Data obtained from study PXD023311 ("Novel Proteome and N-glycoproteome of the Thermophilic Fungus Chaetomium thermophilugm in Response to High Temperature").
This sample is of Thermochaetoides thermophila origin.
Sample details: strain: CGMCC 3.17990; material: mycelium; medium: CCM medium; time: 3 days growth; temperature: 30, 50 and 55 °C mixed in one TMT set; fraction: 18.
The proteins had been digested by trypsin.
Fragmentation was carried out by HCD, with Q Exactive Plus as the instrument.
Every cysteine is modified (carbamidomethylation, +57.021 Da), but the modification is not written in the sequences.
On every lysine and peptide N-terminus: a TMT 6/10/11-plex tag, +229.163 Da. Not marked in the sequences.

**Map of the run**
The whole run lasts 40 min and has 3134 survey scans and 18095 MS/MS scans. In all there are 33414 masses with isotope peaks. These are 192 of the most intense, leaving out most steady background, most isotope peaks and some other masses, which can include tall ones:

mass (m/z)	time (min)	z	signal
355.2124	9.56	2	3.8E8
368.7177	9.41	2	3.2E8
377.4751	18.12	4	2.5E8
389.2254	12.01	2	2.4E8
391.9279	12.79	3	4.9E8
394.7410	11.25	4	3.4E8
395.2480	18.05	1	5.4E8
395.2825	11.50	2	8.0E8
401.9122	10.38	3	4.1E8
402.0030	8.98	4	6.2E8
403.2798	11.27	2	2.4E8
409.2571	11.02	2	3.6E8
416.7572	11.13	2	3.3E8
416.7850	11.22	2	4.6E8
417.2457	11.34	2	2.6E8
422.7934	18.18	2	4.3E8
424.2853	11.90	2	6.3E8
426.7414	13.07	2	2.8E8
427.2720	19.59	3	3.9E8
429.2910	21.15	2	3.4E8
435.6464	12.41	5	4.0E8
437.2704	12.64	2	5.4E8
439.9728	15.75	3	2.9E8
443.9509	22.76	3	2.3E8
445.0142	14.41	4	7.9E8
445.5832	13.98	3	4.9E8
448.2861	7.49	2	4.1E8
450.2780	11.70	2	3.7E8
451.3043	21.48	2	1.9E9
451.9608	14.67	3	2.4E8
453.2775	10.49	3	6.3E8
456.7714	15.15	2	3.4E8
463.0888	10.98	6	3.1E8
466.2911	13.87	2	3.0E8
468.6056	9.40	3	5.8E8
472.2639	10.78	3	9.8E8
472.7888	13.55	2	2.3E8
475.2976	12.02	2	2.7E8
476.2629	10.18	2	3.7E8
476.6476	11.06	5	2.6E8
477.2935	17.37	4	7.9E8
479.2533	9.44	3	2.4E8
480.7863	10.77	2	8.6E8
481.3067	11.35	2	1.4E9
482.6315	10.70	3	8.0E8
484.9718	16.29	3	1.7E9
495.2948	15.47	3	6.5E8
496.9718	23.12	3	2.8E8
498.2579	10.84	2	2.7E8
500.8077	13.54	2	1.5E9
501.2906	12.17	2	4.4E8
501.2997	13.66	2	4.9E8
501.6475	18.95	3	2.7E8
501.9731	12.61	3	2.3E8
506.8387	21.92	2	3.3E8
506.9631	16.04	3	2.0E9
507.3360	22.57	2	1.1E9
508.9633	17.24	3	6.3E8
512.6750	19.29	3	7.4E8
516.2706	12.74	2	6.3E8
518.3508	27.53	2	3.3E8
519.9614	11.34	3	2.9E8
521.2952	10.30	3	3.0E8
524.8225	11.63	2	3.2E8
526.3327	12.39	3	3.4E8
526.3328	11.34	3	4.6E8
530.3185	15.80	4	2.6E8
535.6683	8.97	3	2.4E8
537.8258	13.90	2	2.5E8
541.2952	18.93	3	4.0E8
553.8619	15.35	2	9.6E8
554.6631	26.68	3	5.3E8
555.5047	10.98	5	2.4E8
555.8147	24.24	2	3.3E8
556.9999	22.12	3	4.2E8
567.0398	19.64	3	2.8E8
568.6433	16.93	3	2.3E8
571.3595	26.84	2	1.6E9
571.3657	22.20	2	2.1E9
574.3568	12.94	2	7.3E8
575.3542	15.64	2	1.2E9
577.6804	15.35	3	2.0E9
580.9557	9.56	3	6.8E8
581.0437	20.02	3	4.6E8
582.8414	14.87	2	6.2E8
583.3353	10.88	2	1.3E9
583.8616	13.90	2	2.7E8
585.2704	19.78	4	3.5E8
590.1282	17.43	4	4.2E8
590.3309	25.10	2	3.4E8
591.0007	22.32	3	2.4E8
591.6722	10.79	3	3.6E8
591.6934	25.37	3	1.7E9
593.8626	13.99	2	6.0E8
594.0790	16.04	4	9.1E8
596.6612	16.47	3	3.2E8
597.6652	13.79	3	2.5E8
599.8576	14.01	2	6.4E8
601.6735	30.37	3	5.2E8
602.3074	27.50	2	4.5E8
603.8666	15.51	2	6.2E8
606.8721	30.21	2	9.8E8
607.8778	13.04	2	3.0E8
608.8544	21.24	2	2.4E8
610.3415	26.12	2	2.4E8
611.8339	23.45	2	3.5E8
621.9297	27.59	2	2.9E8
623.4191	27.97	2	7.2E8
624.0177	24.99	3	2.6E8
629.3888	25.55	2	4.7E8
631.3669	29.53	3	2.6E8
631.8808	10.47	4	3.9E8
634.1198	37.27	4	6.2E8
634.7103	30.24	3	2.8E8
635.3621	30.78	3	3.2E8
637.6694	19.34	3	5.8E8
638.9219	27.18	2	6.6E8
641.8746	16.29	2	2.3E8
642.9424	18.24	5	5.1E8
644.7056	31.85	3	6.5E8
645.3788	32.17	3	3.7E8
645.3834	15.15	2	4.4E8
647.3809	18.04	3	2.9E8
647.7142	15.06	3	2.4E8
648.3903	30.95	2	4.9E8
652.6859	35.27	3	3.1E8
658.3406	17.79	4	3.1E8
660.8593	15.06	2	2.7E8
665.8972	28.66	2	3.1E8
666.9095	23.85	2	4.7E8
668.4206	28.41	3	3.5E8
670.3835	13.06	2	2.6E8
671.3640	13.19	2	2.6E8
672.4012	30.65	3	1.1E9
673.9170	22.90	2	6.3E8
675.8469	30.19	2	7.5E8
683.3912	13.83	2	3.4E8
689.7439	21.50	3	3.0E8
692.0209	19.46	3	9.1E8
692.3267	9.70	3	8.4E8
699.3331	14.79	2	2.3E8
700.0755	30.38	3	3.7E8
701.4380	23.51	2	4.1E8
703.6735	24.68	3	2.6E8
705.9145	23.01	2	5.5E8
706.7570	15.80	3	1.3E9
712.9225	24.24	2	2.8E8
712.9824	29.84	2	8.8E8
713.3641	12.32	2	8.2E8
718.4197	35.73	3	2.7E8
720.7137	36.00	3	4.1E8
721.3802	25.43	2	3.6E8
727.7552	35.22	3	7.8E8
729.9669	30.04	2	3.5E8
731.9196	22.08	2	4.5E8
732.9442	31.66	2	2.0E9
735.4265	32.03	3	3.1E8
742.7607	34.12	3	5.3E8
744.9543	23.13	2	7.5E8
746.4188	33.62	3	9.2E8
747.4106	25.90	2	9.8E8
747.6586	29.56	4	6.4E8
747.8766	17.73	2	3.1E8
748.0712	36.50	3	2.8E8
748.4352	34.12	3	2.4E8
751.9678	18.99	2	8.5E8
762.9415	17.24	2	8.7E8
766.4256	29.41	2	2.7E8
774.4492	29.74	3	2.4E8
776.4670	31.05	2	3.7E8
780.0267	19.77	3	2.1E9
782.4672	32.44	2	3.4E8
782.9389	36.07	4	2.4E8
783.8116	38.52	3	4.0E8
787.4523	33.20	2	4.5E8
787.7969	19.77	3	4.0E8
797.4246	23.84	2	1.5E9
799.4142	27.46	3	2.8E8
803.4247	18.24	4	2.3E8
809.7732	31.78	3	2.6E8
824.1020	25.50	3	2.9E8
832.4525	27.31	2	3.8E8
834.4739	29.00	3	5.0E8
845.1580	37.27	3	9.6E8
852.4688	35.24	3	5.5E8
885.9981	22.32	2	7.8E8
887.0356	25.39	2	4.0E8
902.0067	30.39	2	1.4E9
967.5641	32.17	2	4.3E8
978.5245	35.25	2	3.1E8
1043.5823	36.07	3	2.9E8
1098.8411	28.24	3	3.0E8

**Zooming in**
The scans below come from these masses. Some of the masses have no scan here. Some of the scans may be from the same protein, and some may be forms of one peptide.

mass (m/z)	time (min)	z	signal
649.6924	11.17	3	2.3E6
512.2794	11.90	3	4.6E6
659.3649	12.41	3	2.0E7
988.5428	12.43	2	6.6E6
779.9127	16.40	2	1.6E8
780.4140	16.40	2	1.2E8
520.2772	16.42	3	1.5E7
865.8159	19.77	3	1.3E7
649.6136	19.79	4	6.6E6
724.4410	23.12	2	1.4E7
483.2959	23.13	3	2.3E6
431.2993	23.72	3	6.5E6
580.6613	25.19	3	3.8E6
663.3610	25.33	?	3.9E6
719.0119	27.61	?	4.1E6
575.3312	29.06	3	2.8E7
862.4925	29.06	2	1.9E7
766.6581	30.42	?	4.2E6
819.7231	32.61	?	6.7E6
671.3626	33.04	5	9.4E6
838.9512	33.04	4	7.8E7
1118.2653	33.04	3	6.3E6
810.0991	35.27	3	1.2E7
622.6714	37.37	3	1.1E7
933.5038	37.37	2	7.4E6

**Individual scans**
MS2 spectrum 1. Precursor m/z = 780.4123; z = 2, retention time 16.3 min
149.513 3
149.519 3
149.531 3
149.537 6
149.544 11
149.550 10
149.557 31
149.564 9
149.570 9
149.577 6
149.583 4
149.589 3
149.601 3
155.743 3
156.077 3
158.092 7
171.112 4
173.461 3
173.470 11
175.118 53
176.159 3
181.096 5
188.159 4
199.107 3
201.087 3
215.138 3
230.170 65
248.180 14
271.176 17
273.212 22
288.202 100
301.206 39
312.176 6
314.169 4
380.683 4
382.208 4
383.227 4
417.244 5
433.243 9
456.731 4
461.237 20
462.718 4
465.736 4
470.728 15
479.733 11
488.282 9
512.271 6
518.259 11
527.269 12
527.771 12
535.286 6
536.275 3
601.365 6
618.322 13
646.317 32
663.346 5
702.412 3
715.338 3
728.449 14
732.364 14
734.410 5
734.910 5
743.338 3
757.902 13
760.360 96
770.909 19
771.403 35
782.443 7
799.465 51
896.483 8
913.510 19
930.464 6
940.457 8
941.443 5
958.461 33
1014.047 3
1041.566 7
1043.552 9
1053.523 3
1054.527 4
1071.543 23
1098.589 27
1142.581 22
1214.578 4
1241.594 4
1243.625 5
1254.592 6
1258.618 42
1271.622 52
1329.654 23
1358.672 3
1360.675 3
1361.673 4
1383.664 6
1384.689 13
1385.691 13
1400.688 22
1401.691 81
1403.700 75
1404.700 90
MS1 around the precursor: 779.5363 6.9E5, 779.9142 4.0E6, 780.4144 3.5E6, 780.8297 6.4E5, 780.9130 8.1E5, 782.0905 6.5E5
Suggested sequence: ACGQNPTLAEIR with an M+1 precursor - 99%
From: Calmodulin (CTHT_0036700, G0S7L0, Chaetomium thermophilum)
Assignments: 288.202: y2, 760.360: b5, 230.170: whole tag, 175.118: y1, 1271.622: b10, 799.465: y7, 1258.618: y11, 301.206: b1, 771.403: prec-NH3++, 958.461: b7, 646.317: b4, 1098.589: y10, 1071.543: b8, 1142.581: b9, 273.212: a1, 461.237: b2, 913.510: y8, 770.909: prec-H2O++, 271.176: y2-NH3, 732.364: a5, 618.322: a4, 518.259: b3, 1043.552: a8, 433.243: a2, 488.282: y4, 896.483: y8-NH3, 940.457: b7-H2O, 158.092: y1-NH3, 782.443: y7-NH3, 1041.566: y9, 512.271: PTLAE internal, 930.464: a7, 601.365: y5, 1254.592: b10-NH3, 181.096: PT-H2O internal, 1243.625: a10, 417.244: y3, 314.169: LAE internal, 1241.594: y11-NH3, 171.112: PT-CO internal, 1054.527: b8-H2O isotope, 383.227: PTLA internal, 1053.523: b8-H2O, 702.412: y6, 201.087: AE internal, 215.138: TL internal, 199.107: PT internal, 743.338: b5-NH3

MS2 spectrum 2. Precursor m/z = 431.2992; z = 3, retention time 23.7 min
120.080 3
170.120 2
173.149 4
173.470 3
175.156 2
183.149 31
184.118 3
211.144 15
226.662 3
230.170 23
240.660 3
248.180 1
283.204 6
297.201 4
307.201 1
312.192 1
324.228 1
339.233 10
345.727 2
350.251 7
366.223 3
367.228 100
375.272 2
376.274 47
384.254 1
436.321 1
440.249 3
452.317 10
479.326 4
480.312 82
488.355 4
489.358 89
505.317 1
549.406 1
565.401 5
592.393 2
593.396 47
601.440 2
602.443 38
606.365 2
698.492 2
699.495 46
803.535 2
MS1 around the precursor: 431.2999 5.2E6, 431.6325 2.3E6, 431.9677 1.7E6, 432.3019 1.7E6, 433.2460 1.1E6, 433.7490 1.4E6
Suggested sequence: HILPLLK - 99%
From: Signal recognition particle subunit SRP72 (CTHT_0028810, G0S7U1, Chaetomium thermophilum)
Assignments: 367.228: b1, 489.358: y2, 480.312: b2, 593.396: b3, 376.274: y1, 699.495: y4, 602.443: y3, 183.149: LP-CO internal, 230.170: whole tag, 211.144: LP internal, 452.317: a2, 339.233: a1, 350.251: y4++, 565.401: a3, 297.201: b3++, 240.660: b2++, 184.118: b1++, 803.535: b5, 345.727: b4++, 324.228: ILP internal

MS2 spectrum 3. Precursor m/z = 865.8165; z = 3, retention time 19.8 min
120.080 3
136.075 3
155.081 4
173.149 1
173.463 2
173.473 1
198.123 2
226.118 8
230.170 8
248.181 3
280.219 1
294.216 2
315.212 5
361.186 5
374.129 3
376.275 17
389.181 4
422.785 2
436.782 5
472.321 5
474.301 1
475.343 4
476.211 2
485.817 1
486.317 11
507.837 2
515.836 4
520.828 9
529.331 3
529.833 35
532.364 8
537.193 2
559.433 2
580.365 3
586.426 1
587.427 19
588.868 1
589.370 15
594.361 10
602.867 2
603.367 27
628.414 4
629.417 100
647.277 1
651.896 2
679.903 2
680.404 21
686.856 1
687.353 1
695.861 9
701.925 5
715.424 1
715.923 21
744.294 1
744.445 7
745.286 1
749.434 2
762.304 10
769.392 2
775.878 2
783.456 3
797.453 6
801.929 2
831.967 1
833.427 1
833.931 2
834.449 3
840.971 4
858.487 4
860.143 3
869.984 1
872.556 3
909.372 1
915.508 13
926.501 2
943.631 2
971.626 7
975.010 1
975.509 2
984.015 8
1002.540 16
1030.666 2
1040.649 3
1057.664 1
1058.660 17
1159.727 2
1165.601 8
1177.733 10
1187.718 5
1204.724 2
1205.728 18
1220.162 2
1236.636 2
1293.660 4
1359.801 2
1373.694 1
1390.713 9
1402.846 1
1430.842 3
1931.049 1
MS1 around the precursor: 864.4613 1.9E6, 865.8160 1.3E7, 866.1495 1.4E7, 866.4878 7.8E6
Suggested sequence: KPSTVSFPGAYSGNDPGVK - 99%
From: lytic cellulose monooxygenase (C4-dehydrogenating) (CTHT_0068920, G0SH69, Chaetomium thermophilum)
Assignments: 629.417: y4, 529.833: b6++, 603.367: b7++, 680.404: b9++, 715.923: b10++, 587.427: b1, 1205.728: b7, 376.275: y1, 1058.660: b6, 1002.540: y8, 915.508: y7, 486.317: b5++, 1177.733: a7, 594.361: b7-H2O++, 520.828: b6-H2O++, 1390.713: y12, 695.861: y12++, 230.170: whole tag, 984.015: b15++, 226.118: PGA internal, 532.364: y3, 1165.601: y9, 744.445: y5, 971.626: b5, 797.453: b11++, 436.782: b4++, 315.212: y4++, 1187.718: b7-H2O, 475.343: y2, 1293.660: y11, 155.081: PG internal, 389.181: SFPG internal, 840.971: b12++, 858.487: y6, 120.080: imm F, 860.143: prec-NH3+++, 136.075: imm Y, 374.129: SGND internal, 872.556: b4, 1040.649: b6-H2O, 1430.842: b10, 943.631: a5, 476.211: PGAYS internal, 651.896: b8++, 926.501: b14++, 1030.666: a6, 1236.636: y10, 294.216: b1++, 559.433: a1, 975.509: b15-NH3++, 1359.801: b9, 769.392: y13++, 1373.694: y12-NH3, 687.353: y12-NH3++, 831.967: b12-H2O++, 686.856: y12-H2O++, 1402.846: a10, 975.010: b15-H2O++

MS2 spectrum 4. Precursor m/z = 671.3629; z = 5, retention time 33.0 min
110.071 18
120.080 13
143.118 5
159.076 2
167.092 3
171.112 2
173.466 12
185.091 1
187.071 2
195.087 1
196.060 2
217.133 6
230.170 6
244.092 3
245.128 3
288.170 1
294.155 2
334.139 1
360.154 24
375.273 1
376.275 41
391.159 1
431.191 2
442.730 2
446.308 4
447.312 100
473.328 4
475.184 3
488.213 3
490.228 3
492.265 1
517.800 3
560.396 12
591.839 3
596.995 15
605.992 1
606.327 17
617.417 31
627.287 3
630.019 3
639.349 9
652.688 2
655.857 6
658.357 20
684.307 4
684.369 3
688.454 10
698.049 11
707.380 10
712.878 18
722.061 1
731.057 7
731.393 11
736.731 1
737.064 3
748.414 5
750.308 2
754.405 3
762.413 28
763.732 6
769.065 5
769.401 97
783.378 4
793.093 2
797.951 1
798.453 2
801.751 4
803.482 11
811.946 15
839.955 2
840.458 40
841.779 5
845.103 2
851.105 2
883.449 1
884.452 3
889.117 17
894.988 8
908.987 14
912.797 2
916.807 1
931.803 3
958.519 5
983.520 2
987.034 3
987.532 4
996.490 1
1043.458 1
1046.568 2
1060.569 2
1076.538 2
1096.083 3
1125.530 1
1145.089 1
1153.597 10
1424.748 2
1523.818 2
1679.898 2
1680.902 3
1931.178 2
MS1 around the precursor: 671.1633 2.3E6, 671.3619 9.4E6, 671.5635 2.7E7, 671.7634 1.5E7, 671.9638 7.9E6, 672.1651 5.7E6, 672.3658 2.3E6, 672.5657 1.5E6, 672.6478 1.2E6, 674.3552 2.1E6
Suggested sequence: GVRPFTFFEGGVVGHVGFADPFDAGLAK - 99%
From: S-methyl-5'-thioadenosine phosphorylase (CTHT_0044080, G0S904, Chaetomium thermophilum)
Assignments: 447.312: y2, 769.401: b20+++, 376.275: y1, 840.458: b14++, 617.417: y4, 762.413: b12++, 360.154: DPF internal, 658.357: b17+++, 712.878: b11++, 110.071: imm H, 606.327: b15+++, 889.117: b23+++, 811.946: b13++, 908.987: b15++, 120.080: imm F, 560.396: y3, 731.393: b19+++ isotope, 803.482: y6, 707.380: b18+++, 1153.597: b20++, 688.454: y5, 639.349: b16+++, 731.057: b19+++, 230.170: whole tag, 655.857: b9++, 217.133: PF-CO internal, 143.118: GL-CO internal, 958.519: b16++, 987.532: b17++ isotope, 801.751: b21+++, 931.803: b25+++, 488.213: PFDAG internal, 475.184: DPFD internal, 684.369: b10++, 987.034: b17++, 245.128: PF internal, 517.800: b7++, 167.092: GH-CO internal, 1096.083: b19++, 1680.902: b14 isotope, 244.092: EGG internal, 187.071: EG internal, 294.155: VGH internal, 1060.569: b18++, 1679.898: b14, 1523.818: b12, 431.191: FADP internal, 912.797: b24+++, 159.076: EG-CO internal, 171.112: GL internal, 1424.748: b11, 391.159: FEGG internal, 1145.089: b20-NH3++, 195.087: GH internal, 334.139: FEG internal

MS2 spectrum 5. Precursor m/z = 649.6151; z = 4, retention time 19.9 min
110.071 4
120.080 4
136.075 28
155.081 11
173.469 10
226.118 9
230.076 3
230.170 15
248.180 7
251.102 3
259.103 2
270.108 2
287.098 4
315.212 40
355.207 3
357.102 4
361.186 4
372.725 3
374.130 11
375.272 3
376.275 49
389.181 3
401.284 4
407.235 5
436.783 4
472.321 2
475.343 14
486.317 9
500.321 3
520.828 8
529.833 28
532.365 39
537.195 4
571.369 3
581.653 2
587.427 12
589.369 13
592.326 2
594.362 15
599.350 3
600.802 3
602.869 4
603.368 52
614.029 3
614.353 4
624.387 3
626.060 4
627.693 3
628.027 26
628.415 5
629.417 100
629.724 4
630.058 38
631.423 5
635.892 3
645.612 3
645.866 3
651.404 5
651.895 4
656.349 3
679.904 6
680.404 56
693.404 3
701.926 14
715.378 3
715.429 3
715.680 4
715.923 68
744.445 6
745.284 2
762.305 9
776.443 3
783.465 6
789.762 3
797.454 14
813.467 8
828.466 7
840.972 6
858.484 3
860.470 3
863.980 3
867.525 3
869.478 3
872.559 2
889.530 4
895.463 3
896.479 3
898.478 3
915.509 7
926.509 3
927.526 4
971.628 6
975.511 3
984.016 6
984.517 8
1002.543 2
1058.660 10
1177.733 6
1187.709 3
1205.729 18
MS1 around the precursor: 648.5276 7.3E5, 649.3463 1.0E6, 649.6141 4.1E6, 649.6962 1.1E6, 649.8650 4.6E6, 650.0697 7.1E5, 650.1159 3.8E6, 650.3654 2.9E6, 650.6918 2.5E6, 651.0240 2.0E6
The same neutral mass as scan 3, in a different charge state and at about the same time. The peaks in common include scan 3's y2, y3, y4, y4++, y5, y6, y7 and y8.
Suggested sequence: KPSTVSFPGAYSGNDPGVK - 99%
From: lytic cellulose monooxygenase (C4-dehydrogenating) (CTHT_0068920, G0SH69, Chaetomium thermophilum)
Assignments: 629.417: y4, 715.923: b10++, 680.404: b9++, 603.368: b7++, 376.275: y1, 315.212: y4++, 532.365: y3, 529.833: b6++, 136.075: imm Y, 1205.729: b7, 594.362: b7-H2O++, 230.170: whole tag, 797.454: b11++, 475.343: y2, 587.427: b1, 374.130: SGND internal, 155.081: PG internal, 1058.660: b6, 486.317: b5++, 226.118: PGA internal, 520.828: b6-H2O++, 984.517: b15++ isotope, 915.509: y7, 984.016: b15++, 840.972: b12++, 1177.733: a7, 971.628: b5, 744.445: y5, 651.895: b8++, 120.080: imm F, 436.783: b4++, 287.098: GND internal, 389.181: SFPG internal, 230.076: ND internal, 858.484: y6, 926.509: b14++, 1187.709: b7-H2O, 898.478: y7-NH3, 860.470: b13-H2O++, 251.102: YS internal, 975.511: b15-NH3++, 869.478: b13++, 372.725: y5++, 1002.543: y8, 872.559: b4, 270.108: DPG internal, 259.103: SGN internal

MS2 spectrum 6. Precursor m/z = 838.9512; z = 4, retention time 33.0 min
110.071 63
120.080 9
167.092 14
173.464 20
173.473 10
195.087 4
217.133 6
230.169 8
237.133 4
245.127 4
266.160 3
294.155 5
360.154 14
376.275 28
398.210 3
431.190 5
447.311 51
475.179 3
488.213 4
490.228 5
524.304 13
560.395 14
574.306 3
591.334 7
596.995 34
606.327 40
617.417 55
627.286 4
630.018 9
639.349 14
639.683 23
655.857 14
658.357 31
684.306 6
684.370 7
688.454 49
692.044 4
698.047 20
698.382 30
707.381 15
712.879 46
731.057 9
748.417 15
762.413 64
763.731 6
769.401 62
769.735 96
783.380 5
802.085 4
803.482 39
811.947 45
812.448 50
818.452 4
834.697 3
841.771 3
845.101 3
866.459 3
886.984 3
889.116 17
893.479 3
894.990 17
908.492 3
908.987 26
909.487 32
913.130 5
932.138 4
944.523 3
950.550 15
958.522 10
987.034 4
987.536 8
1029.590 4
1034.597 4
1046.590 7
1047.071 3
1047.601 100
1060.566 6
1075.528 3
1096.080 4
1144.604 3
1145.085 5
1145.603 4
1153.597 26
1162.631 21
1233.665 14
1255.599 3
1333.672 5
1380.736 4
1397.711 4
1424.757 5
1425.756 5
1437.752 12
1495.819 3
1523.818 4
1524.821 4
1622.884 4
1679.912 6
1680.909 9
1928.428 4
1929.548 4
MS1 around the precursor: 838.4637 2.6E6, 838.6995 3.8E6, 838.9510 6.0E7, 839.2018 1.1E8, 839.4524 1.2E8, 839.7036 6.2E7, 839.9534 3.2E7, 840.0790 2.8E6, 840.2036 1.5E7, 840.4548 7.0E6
Same neutral mass as scan 4, in a different charge state and at about the same time. Recurring here: that scan's b20+++, b23+++, y1, y2, y3, y4, y5 and y6.
Suggested sequence: GVRPFTFFEGGVVGHVGFADPFDAGLAK - 99%
From: S-methyl-5'-thioadenosine phosphorylase (CTHT_0044080, G0S904, Chaetomium thermophilum)
Assignments: 1047.601: y8, 769.735: b20+++ isotope, 762.413: b12++, 110.071: imm H, 769.401: b20+++, 617.417: y4, 447.311: y2, 812.448: b13++ isotope, 688.454: y5, 712.879: b11++, 811.947: b13++, 606.327: b15+++, 803.482: y6, 909.487: b15++ isotope, 658.357: b17+++, 376.275: y1, 1153.597: b20++, 908.987: b15++, 639.683: b16+++ isotope, 1162.631: y9, 889.116: b23+++, 950.550: y7, 707.381: b18+++, 560.395: y3, 167.092: GH-CO internal, 1233.665: y10, 639.349: b16+++, 655.857: b9++, 360.154: DPF internal, 524.304: y8++, 1437.752: y12, 958.522: b16++, 731.057: b19+++, 1680.909: b14 isotope, 120.080: imm F, 230.169: whole tag, 987.536: b17++ isotope, 684.370: b10++, 591.334: b8++, 1679.912: b14, 1060.566: b18++, 217.133: PF-CO internal, 1425.756: b11 isotope, 294.155: VGH internal, 431.190: FADP internal, 1145.085: b20-NH3++, 1424.757: b11, 1029.590: y8-H2O, 1096.080: b19++, 488.213: PFDAG internal, 1524.821: b12 isotope, 1380.736: y11, 987.034: b17++, 1622.884: b13, 245.127: PF internal, 1397.711: y25-NH3++, 237.133: HV internal, 1145.603: y9-NH3, 195.087: GH internal, 1523.818: b12, 1034.597: b7, 1495.819: a12, 475.179: DPFD internal, 834.697: prec-NH3++++

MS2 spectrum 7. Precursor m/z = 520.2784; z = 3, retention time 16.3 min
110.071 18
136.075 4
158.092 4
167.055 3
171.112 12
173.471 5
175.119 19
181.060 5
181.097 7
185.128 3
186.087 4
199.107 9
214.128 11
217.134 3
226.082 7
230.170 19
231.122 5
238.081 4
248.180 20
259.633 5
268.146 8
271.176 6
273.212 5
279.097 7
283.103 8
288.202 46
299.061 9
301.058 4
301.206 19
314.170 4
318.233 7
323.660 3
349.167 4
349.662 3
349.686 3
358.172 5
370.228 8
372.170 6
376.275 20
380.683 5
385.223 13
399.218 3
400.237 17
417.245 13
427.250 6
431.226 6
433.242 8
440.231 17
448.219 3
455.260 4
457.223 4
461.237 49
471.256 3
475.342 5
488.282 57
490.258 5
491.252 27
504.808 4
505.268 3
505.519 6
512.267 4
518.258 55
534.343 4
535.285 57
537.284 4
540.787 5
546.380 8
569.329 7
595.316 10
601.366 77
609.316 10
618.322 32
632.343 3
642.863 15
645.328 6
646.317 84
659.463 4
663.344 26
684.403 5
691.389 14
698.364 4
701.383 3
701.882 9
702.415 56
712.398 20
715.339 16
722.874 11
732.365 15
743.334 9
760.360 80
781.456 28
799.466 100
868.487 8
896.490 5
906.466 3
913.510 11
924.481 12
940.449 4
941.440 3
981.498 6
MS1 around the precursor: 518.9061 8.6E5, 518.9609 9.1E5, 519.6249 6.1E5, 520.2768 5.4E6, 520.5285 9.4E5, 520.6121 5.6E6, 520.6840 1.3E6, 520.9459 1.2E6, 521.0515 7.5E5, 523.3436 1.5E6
Suggested sequence: ACGQNPTLAEIR - 99%
From: Calmodulin (CTHT_0036700, G0S7L0, Chaetomium thermophilum)
Assignments: 799.466: y7, 646.317: b4, 760.360: b5, 601.366: y5, 488.282: y4, 702.415: y6, 518.258: b3, 461.237: b2, 288.202: y2, 618.322: a4, 781.456: y7-H2O, 175.119: y1, 230.170: whole tag, 301.206: b1, 400.237: y7++, 732.365: a5, 417.245: y3, 171.112: PT-CO internal, 913.510: y8, 199.107: PT internal, 743.334: b5-NH3, 433.242: a2, 181.097: PT-H2O internal, 271.176: y2-NH3, 684.403: y6-H2O, 540.787: y10-H2O++, 273.212: a1, 896.490: y8-NH3, 186.087: GQ internal, 512.267: PTLAE internal, 314.170: LAE internal, 158.092: y1-NH3, 940.449: b7-H2O, 185.128: LA internal, 471.256: y4-NH3, 941.440: b7-NH3

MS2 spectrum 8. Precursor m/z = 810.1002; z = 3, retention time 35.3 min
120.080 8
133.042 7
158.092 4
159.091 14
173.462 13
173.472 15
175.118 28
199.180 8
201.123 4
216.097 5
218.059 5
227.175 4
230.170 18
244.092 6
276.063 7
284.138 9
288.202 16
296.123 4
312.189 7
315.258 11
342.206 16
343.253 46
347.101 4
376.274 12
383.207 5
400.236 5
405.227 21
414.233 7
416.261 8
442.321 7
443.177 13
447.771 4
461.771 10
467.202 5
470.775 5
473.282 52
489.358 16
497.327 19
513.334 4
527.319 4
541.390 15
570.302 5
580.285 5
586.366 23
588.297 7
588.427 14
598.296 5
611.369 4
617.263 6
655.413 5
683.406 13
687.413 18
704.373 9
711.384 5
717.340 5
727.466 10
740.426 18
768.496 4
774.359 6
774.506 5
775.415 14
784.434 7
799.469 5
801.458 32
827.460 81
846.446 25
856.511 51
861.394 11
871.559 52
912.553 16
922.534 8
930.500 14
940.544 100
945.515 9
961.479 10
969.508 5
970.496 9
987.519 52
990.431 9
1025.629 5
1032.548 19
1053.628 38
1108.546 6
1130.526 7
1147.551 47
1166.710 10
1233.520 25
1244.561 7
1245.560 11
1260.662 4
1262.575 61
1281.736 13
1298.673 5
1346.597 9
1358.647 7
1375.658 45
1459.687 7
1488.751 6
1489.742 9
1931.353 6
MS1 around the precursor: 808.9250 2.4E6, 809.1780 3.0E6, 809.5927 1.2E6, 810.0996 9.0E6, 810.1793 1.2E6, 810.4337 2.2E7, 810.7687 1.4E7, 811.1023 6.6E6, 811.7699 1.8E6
Suggested sequence: IPGWGSLILDCGENTLGQLR - 99%
From: ribonuclease Z (CTHT_0022280, G0S423, Chaetomium thermophilum)
Assignments: 940.544: b7, 827.460: b6, 1262.575: y11, 473.282: y4, 987.519: y9, 1147.551: y10, 343.253: b1, 1375.658: y12, 1053.628: b8, 801.458: y7, 175.118: y1, 586.366: y5, 497.327: b3, 687.413: y6, 740.426: b5, 230.170: whole tag, 912.553: a7, 288.202: y2, 159.091: imm W, 930.500: y8, 1281.736: b10, 683.406: b4, 315.258: a1, 1245.560: y11-NH3, 1166.710: b9, 970.496: y9-NH3, 1489.742: y13 isotope, 922.534: b7-H2O, 416.261: y3, 199.180: LI-CO internal, 1130.526: y10-NH3, 276.063: DC internal, 784.434: y7-NH3, 1244.561: y11-H2O, 133.042: imm C(cam), 1488.751: y13, 244.092: EN internal, 1025.629: a8, 655.413: a4, 218.059: CG internal, 216.097: NT internal, 598.296: PGWGSL internal, 969.508: y9-H2O, 799.469: a6, 227.175: LI internal, 201.123: SL internal, 158.092: y1-NH3, 347.101: CGE internal

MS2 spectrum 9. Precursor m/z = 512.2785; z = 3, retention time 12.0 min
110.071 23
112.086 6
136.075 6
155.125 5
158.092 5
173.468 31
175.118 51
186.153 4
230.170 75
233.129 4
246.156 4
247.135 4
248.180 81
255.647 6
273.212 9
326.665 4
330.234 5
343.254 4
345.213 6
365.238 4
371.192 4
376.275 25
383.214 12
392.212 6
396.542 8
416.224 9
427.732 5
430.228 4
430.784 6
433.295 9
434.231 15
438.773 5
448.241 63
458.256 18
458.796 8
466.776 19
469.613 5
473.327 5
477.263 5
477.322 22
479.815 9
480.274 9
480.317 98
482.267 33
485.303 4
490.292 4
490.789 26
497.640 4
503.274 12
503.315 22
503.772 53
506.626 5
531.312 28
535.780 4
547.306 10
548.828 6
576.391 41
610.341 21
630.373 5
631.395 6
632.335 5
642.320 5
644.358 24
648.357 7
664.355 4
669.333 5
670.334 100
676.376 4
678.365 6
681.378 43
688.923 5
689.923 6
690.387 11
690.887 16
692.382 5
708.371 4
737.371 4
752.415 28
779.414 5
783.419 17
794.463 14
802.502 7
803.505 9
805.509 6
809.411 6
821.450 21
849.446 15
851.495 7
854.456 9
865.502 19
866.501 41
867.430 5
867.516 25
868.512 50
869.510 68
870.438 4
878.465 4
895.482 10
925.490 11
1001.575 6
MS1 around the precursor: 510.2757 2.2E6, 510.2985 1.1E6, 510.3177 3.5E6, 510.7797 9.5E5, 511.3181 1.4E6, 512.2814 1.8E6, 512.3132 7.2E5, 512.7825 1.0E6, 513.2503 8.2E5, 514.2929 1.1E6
Suggested sequence: GNGPDLAAVQHAR - 99%
From: Signal recognition particle subunit SRP72 (CTHT_0028810, G0S7U1, Chaetomium thermophilum)
Assignments: 670.334: b5, 230.170: whole tag, 175.118: y1, 681.378: y6, 752.415: y7, 110.071: imm H, 610.341: y5, 865.502: y8, 458.256: b3, 783.419: b6, 383.214: y3, 925.490: b8, 854.456: b7, 112.086: imm R-NH3, 158.092: y1-NH3, 664.355: y6-NH3, 246.156: y2, 371.192: DLAA internal

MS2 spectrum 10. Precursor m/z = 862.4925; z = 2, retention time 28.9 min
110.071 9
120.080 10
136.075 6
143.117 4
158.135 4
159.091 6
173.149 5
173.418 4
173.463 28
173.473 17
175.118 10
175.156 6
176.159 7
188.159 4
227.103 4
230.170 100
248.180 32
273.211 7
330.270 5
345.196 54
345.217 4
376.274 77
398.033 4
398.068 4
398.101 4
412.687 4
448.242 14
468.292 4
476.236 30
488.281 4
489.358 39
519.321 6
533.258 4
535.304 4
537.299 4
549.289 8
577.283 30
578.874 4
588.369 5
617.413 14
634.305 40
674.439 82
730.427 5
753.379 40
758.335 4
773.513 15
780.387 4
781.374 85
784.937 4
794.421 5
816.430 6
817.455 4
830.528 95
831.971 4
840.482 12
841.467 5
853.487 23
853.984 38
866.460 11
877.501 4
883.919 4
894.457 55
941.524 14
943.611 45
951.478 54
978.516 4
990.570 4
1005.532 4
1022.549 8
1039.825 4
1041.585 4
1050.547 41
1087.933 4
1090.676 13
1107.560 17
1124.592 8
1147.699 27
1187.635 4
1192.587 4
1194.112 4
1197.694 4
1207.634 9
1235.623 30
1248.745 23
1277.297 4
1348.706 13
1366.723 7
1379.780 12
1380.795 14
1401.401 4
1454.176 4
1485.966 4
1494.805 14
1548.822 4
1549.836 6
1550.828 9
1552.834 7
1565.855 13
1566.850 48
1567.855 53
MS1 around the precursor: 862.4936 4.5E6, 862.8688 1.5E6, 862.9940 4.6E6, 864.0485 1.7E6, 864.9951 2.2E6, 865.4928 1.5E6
Suggested sequence: DMTGFIGVGQLK - 99%
From: Calmodulin (CTHT_0036700, G0S7L0, Chaetomium thermophilum)
Assignments: 230.170: whole tag, 830.528: y6, 781.374: b5, 674.439: y4, 376.274: y1, 894.457: b6, 951.478: b7, 345.196: b1, 943.611: y7, 1050.547: b8, 753.379: a5, 634.305: b4, 489.358: y2, 853.984: prec-NH3++, 476.236: b2, 577.283: b3, 1235.623: b10, 1147.699: y9, 853.487: prec-H2O++, 1248.745: y10, 1107.560: b9, 773.513: y5, 617.413: y3, 1380.795: y11 isotope, 448.242: a2, 1090.676: y8, 1348.706: b11, 1379.780: y11, 866.460: a6, 120.080: imm F, 1207.634: a10, 1022.549: a8, 549.289: a3

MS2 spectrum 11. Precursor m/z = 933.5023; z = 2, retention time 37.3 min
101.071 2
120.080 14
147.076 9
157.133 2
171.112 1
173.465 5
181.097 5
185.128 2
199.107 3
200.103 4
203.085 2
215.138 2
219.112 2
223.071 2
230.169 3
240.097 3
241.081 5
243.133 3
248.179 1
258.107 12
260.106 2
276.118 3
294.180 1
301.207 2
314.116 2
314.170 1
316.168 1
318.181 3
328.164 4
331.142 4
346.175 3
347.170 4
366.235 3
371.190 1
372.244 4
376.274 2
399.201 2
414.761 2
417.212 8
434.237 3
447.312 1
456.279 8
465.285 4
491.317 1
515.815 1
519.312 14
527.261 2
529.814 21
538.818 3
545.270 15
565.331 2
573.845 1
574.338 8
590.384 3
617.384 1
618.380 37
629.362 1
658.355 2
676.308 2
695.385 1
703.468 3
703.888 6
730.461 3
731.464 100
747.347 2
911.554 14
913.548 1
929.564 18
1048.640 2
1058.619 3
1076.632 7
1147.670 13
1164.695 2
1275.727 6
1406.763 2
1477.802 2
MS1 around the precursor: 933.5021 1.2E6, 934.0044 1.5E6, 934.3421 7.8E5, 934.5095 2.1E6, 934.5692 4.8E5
Suggested sequence: AAFVLPTFAQMALEQ - 99%
From: Spermidine synthase-like protein (CTHT_0062570, G0SE62, Chaetomium thermophilum)
Assignments: 731.464: b5, 618.380: b4, 929.564: b7, 545.270: PTFAQ internal, 519.312: b3, 911.554: b7-H2O, 120.080: imm F, 1147.670: b9, 258.107: y2-H2O, 147.076: y1, 417.212: PTFA internal, 1076.632: b8, 1275.727: b10, 181.097: PT-H2O internal, 347.170: FAQ internal, 372.244: b2, 328.164: PTF-H2O internal, 331.142: AQM internal, 200.103: AQ internal, 590.384: a4, 703.468: a5, 276.118: y2, 243.133: LE internal, 199.107: PT internal, 1058.619: b8-H2O, 230.169: whole tag, 318.181: AFV internal, 346.175: PTF internal, 1048.640: a8, 219.112: AF internal, 203.085: MA internal, 101.071: imm Q, 260.106: QM internal, 185.128: AL internal, 676.308: PTFAQM internal, 301.207: b1, 215.138: LE-CO internal, 1406.763: b11, 157.133: AL-CO internal, 1477.802: b12, 316.168: MAL internal, 491.317: a3, 171.112: PT-CO internal, 371.190: y3-H2O, 314.170: ALE internal

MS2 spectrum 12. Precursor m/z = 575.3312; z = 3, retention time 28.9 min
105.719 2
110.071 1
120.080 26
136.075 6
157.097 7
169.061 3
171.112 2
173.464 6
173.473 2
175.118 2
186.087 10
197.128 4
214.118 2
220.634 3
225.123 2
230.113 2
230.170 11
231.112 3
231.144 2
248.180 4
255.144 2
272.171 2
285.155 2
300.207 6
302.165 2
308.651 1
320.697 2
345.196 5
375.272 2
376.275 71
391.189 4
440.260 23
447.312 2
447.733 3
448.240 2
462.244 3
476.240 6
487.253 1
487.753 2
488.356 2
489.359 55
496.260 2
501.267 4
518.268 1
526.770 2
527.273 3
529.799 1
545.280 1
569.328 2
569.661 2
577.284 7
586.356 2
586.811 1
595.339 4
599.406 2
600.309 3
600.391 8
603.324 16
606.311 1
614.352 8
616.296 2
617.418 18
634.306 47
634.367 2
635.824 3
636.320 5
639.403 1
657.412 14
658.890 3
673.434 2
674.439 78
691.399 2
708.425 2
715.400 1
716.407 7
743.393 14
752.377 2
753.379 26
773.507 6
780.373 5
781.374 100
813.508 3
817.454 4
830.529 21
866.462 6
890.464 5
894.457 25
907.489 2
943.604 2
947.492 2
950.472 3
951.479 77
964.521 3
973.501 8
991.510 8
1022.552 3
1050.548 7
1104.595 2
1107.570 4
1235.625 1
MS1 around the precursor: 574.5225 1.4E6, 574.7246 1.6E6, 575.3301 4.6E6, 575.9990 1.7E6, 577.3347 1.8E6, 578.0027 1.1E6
Same neutral mass as scan 10, in a different charge state and at about the same time. Recurring here: that scan's b10, y1, y2, y3, y4, y5, y6 and y7.
Suggested sequence: DMTGFIGVGQLK - 99%
From: Calmodulin (CTHT_0036700, G0S7L0, Chaetomium thermophilum)
Assignments: 781.374: b5, 674.439: y4, 951.479: b7, 376.275: y1, 489.359: y2, 634.306: b4, 120.080: imm F, 753.379: a5, 894.457: b6, 830.529: y6, 617.418: y3, 657.412: y4-NH3, 230.170: whole tag, 186.087: GQ internal, 600.391: y3-NH3, 157.097: GV internal, 1050.548: b8, 577.284: b3, 773.507: y5, 476.240: b2, 866.462: a6, 345.196: b1, 1107.570: b9, 1022.552: a8, 813.508: y6-NH3, 171.112: IG internal, 569.661: prec-NH3+++, 448.240: a2, 616.296: b4-H2O, 285.155: VGQ internal, 599.406: y3-H2O, 569.328: prec-H2O+++, 943.604: y7, 214.118: GVG internal, 606.311: a4, 1235.625: b10

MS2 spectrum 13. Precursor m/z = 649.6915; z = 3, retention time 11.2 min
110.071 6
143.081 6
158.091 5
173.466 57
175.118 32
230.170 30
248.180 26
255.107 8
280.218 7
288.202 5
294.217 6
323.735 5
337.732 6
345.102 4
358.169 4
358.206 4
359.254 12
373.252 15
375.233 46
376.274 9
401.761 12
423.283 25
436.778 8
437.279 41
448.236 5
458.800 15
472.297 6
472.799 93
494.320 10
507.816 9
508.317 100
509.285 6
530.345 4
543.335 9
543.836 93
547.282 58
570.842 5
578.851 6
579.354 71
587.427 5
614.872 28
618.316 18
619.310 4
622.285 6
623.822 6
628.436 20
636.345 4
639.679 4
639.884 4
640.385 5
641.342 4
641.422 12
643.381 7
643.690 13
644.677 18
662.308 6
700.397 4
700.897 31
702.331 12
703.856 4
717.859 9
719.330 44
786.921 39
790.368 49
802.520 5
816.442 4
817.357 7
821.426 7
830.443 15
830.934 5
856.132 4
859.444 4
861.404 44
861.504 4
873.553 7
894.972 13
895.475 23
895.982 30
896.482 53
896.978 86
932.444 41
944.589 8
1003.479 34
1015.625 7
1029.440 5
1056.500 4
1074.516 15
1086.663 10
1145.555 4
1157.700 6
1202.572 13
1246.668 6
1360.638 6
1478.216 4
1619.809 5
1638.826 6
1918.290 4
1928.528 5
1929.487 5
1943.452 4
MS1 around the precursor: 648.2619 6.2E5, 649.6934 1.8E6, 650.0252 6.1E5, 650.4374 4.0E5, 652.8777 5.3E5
Suggested sequence: KSAGAAAAAAGDGDSIR - 99%
From: Uncharacterized protein (CTHT_0046190, G0S9K3, Chaetomium thermophilum)
Assignments: 508.317: b7++, 472.799: b6++, 543.836: b8++, 579.354: b9++, 547.282: y5, 790.368: y8, 375.233: y3, 861.404: y9, 719.330: y7, 437.279: b5++, 932.444: y10, 786.921: b14++, 1003.479: y11, 175.118: y1, 700.897: b12++, 230.170: whole tag, 614.872: b10++, 830.443: b15++, 373.252: b3++, 1074.516: y12, 1202.572: y14, 643.690: prec-H2O+++, 401.761: b4++, 1086.663: b8, 944.589: b6, 873.553: b5, 643.381: b11++, 1015.625: b7, 821.426: b15-H2O++, 143.081: AA internal, 294.217: b1++, 337.732: b2++, 1157.700: b9, 1360.638: y16, 662.308: y6, 587.427: b1, 570.842: b9-NH3++, 288.202: y2, 802.520: b4, 158.091: y1-NH3, 1145.555: y13, 358.206: y3-NH3, 345.102: GDGD internal, 1056.500: y12-H2O

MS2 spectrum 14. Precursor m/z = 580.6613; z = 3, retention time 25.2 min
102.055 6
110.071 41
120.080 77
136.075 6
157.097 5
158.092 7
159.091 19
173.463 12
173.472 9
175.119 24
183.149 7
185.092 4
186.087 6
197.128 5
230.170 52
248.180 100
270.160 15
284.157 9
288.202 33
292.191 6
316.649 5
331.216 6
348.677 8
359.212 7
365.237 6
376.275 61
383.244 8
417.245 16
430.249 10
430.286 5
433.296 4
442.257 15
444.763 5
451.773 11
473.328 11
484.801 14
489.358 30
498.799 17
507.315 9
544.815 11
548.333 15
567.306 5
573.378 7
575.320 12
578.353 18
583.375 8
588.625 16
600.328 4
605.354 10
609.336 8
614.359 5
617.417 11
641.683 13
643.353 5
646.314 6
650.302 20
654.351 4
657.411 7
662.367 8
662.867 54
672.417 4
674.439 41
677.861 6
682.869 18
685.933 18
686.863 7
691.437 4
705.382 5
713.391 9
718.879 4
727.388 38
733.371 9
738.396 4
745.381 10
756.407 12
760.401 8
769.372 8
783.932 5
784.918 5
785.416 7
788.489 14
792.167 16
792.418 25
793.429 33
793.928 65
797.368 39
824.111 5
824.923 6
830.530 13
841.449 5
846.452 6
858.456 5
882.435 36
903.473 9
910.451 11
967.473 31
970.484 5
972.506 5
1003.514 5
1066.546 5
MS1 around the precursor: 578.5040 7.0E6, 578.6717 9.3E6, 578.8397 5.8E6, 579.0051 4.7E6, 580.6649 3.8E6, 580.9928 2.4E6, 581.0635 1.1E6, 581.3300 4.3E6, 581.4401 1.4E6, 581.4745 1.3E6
Relative to scan 12, the neutral mass is about 15.99 Da heavier. The peaks in common include that scan's y1, y2, y3, y4 and y6. Moved by the same mass: that scan's b4 to 650.302, b5 to 797.368, b6 to 910.451, b7 to 967.473, b8 to 1066.546.
Suggested sequence: DM(+15.99)TGFIGVGQLK - 99%
From: Calmodulin (CTHT_0036700, G0S7L0, Chaetomium thermophilum)
Assignments: 120.080: imm F, 376.275: y1, 230.170: whole tag, 674.439: y4, 797.368: b5, 967.473: b7, 489.358: y2, 650.302: b4, 417.245: FIGV internal, 830.530: y6, 617.417: y3, 910.451: b6, 733.371: b5-CH4SO, 903.473: b7-CH4SO, 769.372: a5, 657.411: y4-NH3, 846.452: b6-CH4SO, 1066.546: b8

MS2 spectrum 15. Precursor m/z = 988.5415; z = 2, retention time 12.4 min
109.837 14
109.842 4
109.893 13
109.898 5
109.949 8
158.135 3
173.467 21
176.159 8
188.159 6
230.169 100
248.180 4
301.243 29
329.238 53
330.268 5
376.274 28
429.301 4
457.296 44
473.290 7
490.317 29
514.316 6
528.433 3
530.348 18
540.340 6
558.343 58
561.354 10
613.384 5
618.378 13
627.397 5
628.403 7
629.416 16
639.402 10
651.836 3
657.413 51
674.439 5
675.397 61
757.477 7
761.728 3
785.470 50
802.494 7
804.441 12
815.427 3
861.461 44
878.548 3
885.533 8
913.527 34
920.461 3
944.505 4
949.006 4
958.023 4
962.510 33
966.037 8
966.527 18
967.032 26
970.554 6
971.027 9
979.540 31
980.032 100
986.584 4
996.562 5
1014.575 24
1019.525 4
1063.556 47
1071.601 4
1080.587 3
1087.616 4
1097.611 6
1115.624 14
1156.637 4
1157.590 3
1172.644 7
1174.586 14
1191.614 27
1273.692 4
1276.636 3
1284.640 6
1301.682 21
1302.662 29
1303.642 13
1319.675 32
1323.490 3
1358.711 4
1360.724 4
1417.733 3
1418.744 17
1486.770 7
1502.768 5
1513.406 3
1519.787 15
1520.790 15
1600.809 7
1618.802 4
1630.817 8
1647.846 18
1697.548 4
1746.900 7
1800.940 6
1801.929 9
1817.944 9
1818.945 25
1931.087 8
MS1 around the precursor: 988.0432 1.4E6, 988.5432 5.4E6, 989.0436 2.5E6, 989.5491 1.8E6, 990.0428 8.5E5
Suggested sequence: VQTVQQTTGEGGANK - 99%
From: Putative FAD binding protein (CTHT_0038400, G0S8K4, Chaetomium thermophilum)
Assignments: 980.032: prec-NH3++, 230.169: whole tag, 675.397: y5, 558.343: b3, 329.238: b1, 657.413: b4, 785.470: b5, 1063.556: y9, 861.461: y7, 457.296: b2, 913.527: b6, 962.510: y8, 1319.675: y11, 979.540: prec-H2O++, 301.243: a1, 490.317: y2, 376.274: y1, 1191.614: y10, 1014.575: b7, 1301.682: b10, 530.348: a3, 1647.846: y14, 1418.744: y12, 629.416: a4, 1520.790: y13 isotope, 1519.787: y13, 1115.624: b8, 1174.586: y10-NH3, 618.378: y4, 804.441: y6, 639.402: b4-H2O, 561.354: y3, 1630.817: y14-NH3, 885.533: a6, 1172.644: b9, 1486.770: b13, 473.290: y2-NH3, 1600.809: b14, 757.477: a5, 1097.611: b8-H2O, 1502.768: y13-NH3, 996.562: b7-H2O, 429.301: a2, 986.584: a7, 1273.692: a10, 1358.711: b11, 944.505: y8-H2O, 815.427: y14-H2O++

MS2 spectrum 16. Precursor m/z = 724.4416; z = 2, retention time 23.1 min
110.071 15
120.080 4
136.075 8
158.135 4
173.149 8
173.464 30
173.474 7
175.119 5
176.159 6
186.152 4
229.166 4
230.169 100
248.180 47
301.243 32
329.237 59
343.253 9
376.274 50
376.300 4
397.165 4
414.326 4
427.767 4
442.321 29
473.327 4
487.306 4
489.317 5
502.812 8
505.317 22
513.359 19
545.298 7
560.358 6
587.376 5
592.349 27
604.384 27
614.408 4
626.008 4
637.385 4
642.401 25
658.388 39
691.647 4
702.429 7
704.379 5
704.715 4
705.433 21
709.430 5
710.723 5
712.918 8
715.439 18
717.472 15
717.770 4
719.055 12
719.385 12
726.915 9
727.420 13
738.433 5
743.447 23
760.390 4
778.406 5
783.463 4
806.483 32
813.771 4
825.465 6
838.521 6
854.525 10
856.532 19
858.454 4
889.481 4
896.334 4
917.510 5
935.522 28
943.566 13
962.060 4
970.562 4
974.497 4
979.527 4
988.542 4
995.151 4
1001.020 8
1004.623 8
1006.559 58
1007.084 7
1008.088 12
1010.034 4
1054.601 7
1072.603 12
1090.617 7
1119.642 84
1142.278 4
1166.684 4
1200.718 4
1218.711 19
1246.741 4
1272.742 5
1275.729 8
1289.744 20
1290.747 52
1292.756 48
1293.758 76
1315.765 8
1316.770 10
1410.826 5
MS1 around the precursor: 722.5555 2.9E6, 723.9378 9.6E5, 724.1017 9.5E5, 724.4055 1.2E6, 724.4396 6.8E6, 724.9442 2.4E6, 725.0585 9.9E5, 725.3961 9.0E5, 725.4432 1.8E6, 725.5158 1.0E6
Suggested sequence: VIAETLSEK - 99%
From: Transcription initiation factor IIA subunit 2 (CTHT_0034600, G0S6E2, Chaetomium thermophilum)
Assignments: 230.169: whole tag, 1119.642: y8, 329.237: b1, 1006.559: y7, 376.274: y1, 301.243: a1, 806.483: y5, 442.321: b2, 935.522: y6, 592.349: y3, 642.401: b4, 743.447: b5, 505.317: y2, 705.433: y4, 856.532: b6, 513.359: b3, 715.439: prec-H2O++, 943.566: b7, 1072.603: b8, 1054.601: b8-H2O, 838.521: b6-H2O, 917.510: y6-H2O, 487.306: y2-H2O, 414.326: a2, 614.408: a4, 988.542: y7-H2O

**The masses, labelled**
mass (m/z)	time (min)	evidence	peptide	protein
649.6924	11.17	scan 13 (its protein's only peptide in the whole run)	KSAGAAAAAAGDGDSIR	Uncharacterized protein (G0S9K3) (rests on one peptide)
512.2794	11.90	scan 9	GNGPDLAAVQHAR	Signal recognition particle subunit SRP72 (G0S7U1)
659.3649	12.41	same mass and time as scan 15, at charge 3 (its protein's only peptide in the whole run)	VQTVQQTTGEGGANK	Putative FAD binding protein (G0S8K4) (rests on one peptide)
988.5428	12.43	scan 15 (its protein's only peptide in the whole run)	VQTVQQTTGEGGANK	Putative FAD binding protein (G0S8K4) (rests on one peptide)
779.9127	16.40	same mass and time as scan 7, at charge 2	ACGQNPTLAEIR	Calmodulin (G0S7L0)
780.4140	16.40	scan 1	ACGQNPTLAEIR with an M+1 precursor	Calmodulin (G0S7L0)
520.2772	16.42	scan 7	ACGQNPTLAEIR	Calmodulin (G0S7L0)
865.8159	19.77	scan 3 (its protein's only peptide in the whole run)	KPSTVSFPGAYSGNDPGVK	lytic cellulose monooxygenase (C4-dehydrogenating) (G0SH69) (rests on one peptide)
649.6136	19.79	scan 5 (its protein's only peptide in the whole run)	KPSTVSFPGAYSGNDPGVK	lytic cellulose monooxygenase (C4-dehydrogenating) (G0SH69) (rests on one peptide)
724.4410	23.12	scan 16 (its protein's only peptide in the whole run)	VIAETLSEK	Transcription initiation factor IIA subunit 2 (G0S6E2) (rests on one peptide)
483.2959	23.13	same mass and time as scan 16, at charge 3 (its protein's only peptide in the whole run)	VIAETLSEK	Transcription initiation factor IIA subunit 2 (G0S6E2) (rests on one peptide)
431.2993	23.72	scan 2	HILPLLK	Signal recognition particle subunit SRP72 (G0S7U1)
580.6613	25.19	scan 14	DM(+15.99)TGFIGVGQLK	Calmodulin (G0S7L0)
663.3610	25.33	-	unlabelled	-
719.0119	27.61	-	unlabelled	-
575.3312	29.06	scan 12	DMTGFIGVGQLK	Calmodulin (G0S7L0)
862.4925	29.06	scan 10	DMTGFIGVGQLK	Calmodulin (G0S7L0)
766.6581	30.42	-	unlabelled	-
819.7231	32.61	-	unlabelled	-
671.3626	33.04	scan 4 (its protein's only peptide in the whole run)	GVRPFTFFEGGVVGHVGFADPFDAGLAK	S-methyl-5'-thioadenosine phosphorylase (G0S904) (rests on one peptide)
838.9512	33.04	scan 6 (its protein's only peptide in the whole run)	GVRPFTFFEGGVVGHVGFADPFDAGLAK	S-methyl-5'-thioadenosine phosphorylase (G0S904) (rests on one peptide)
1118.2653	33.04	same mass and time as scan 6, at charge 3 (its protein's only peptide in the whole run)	GVRPFTFFEGGVVGHVGFADPFDAGLAK	S-methyl-5'-thioadenosine phosphorylase (G0S904) (rests on one peptide)
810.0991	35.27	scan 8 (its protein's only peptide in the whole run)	IPGWGSLILDCGENTLGQLR	ribonuclease Z (G0S423) (rests on one peptide)
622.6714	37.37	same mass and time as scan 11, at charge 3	AAFVLPTFAQMALEQ	Spermidine synthase-like protein (G0SE62)
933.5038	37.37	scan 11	AAFVLPTFAQMALEQ	Spermidine synthase-like protein (G0SE62)

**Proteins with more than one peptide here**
- Scans 1, 7, 10, 12 and 14: 2 peptides of Calmodulin (CTHT_0036700, G0S7L0, Chaetomium thermophilum). These scans cover residues 32-43 and 87-98 of its 139 residues.
- Scans 2 and 9: 2 peptides of Signal recognition particle subunit SRP72 (CTHT_0028810, G0S7U1, Chaetomium thermophilum). These scans cover residues 37-49 and 372-378 of its 682 residues.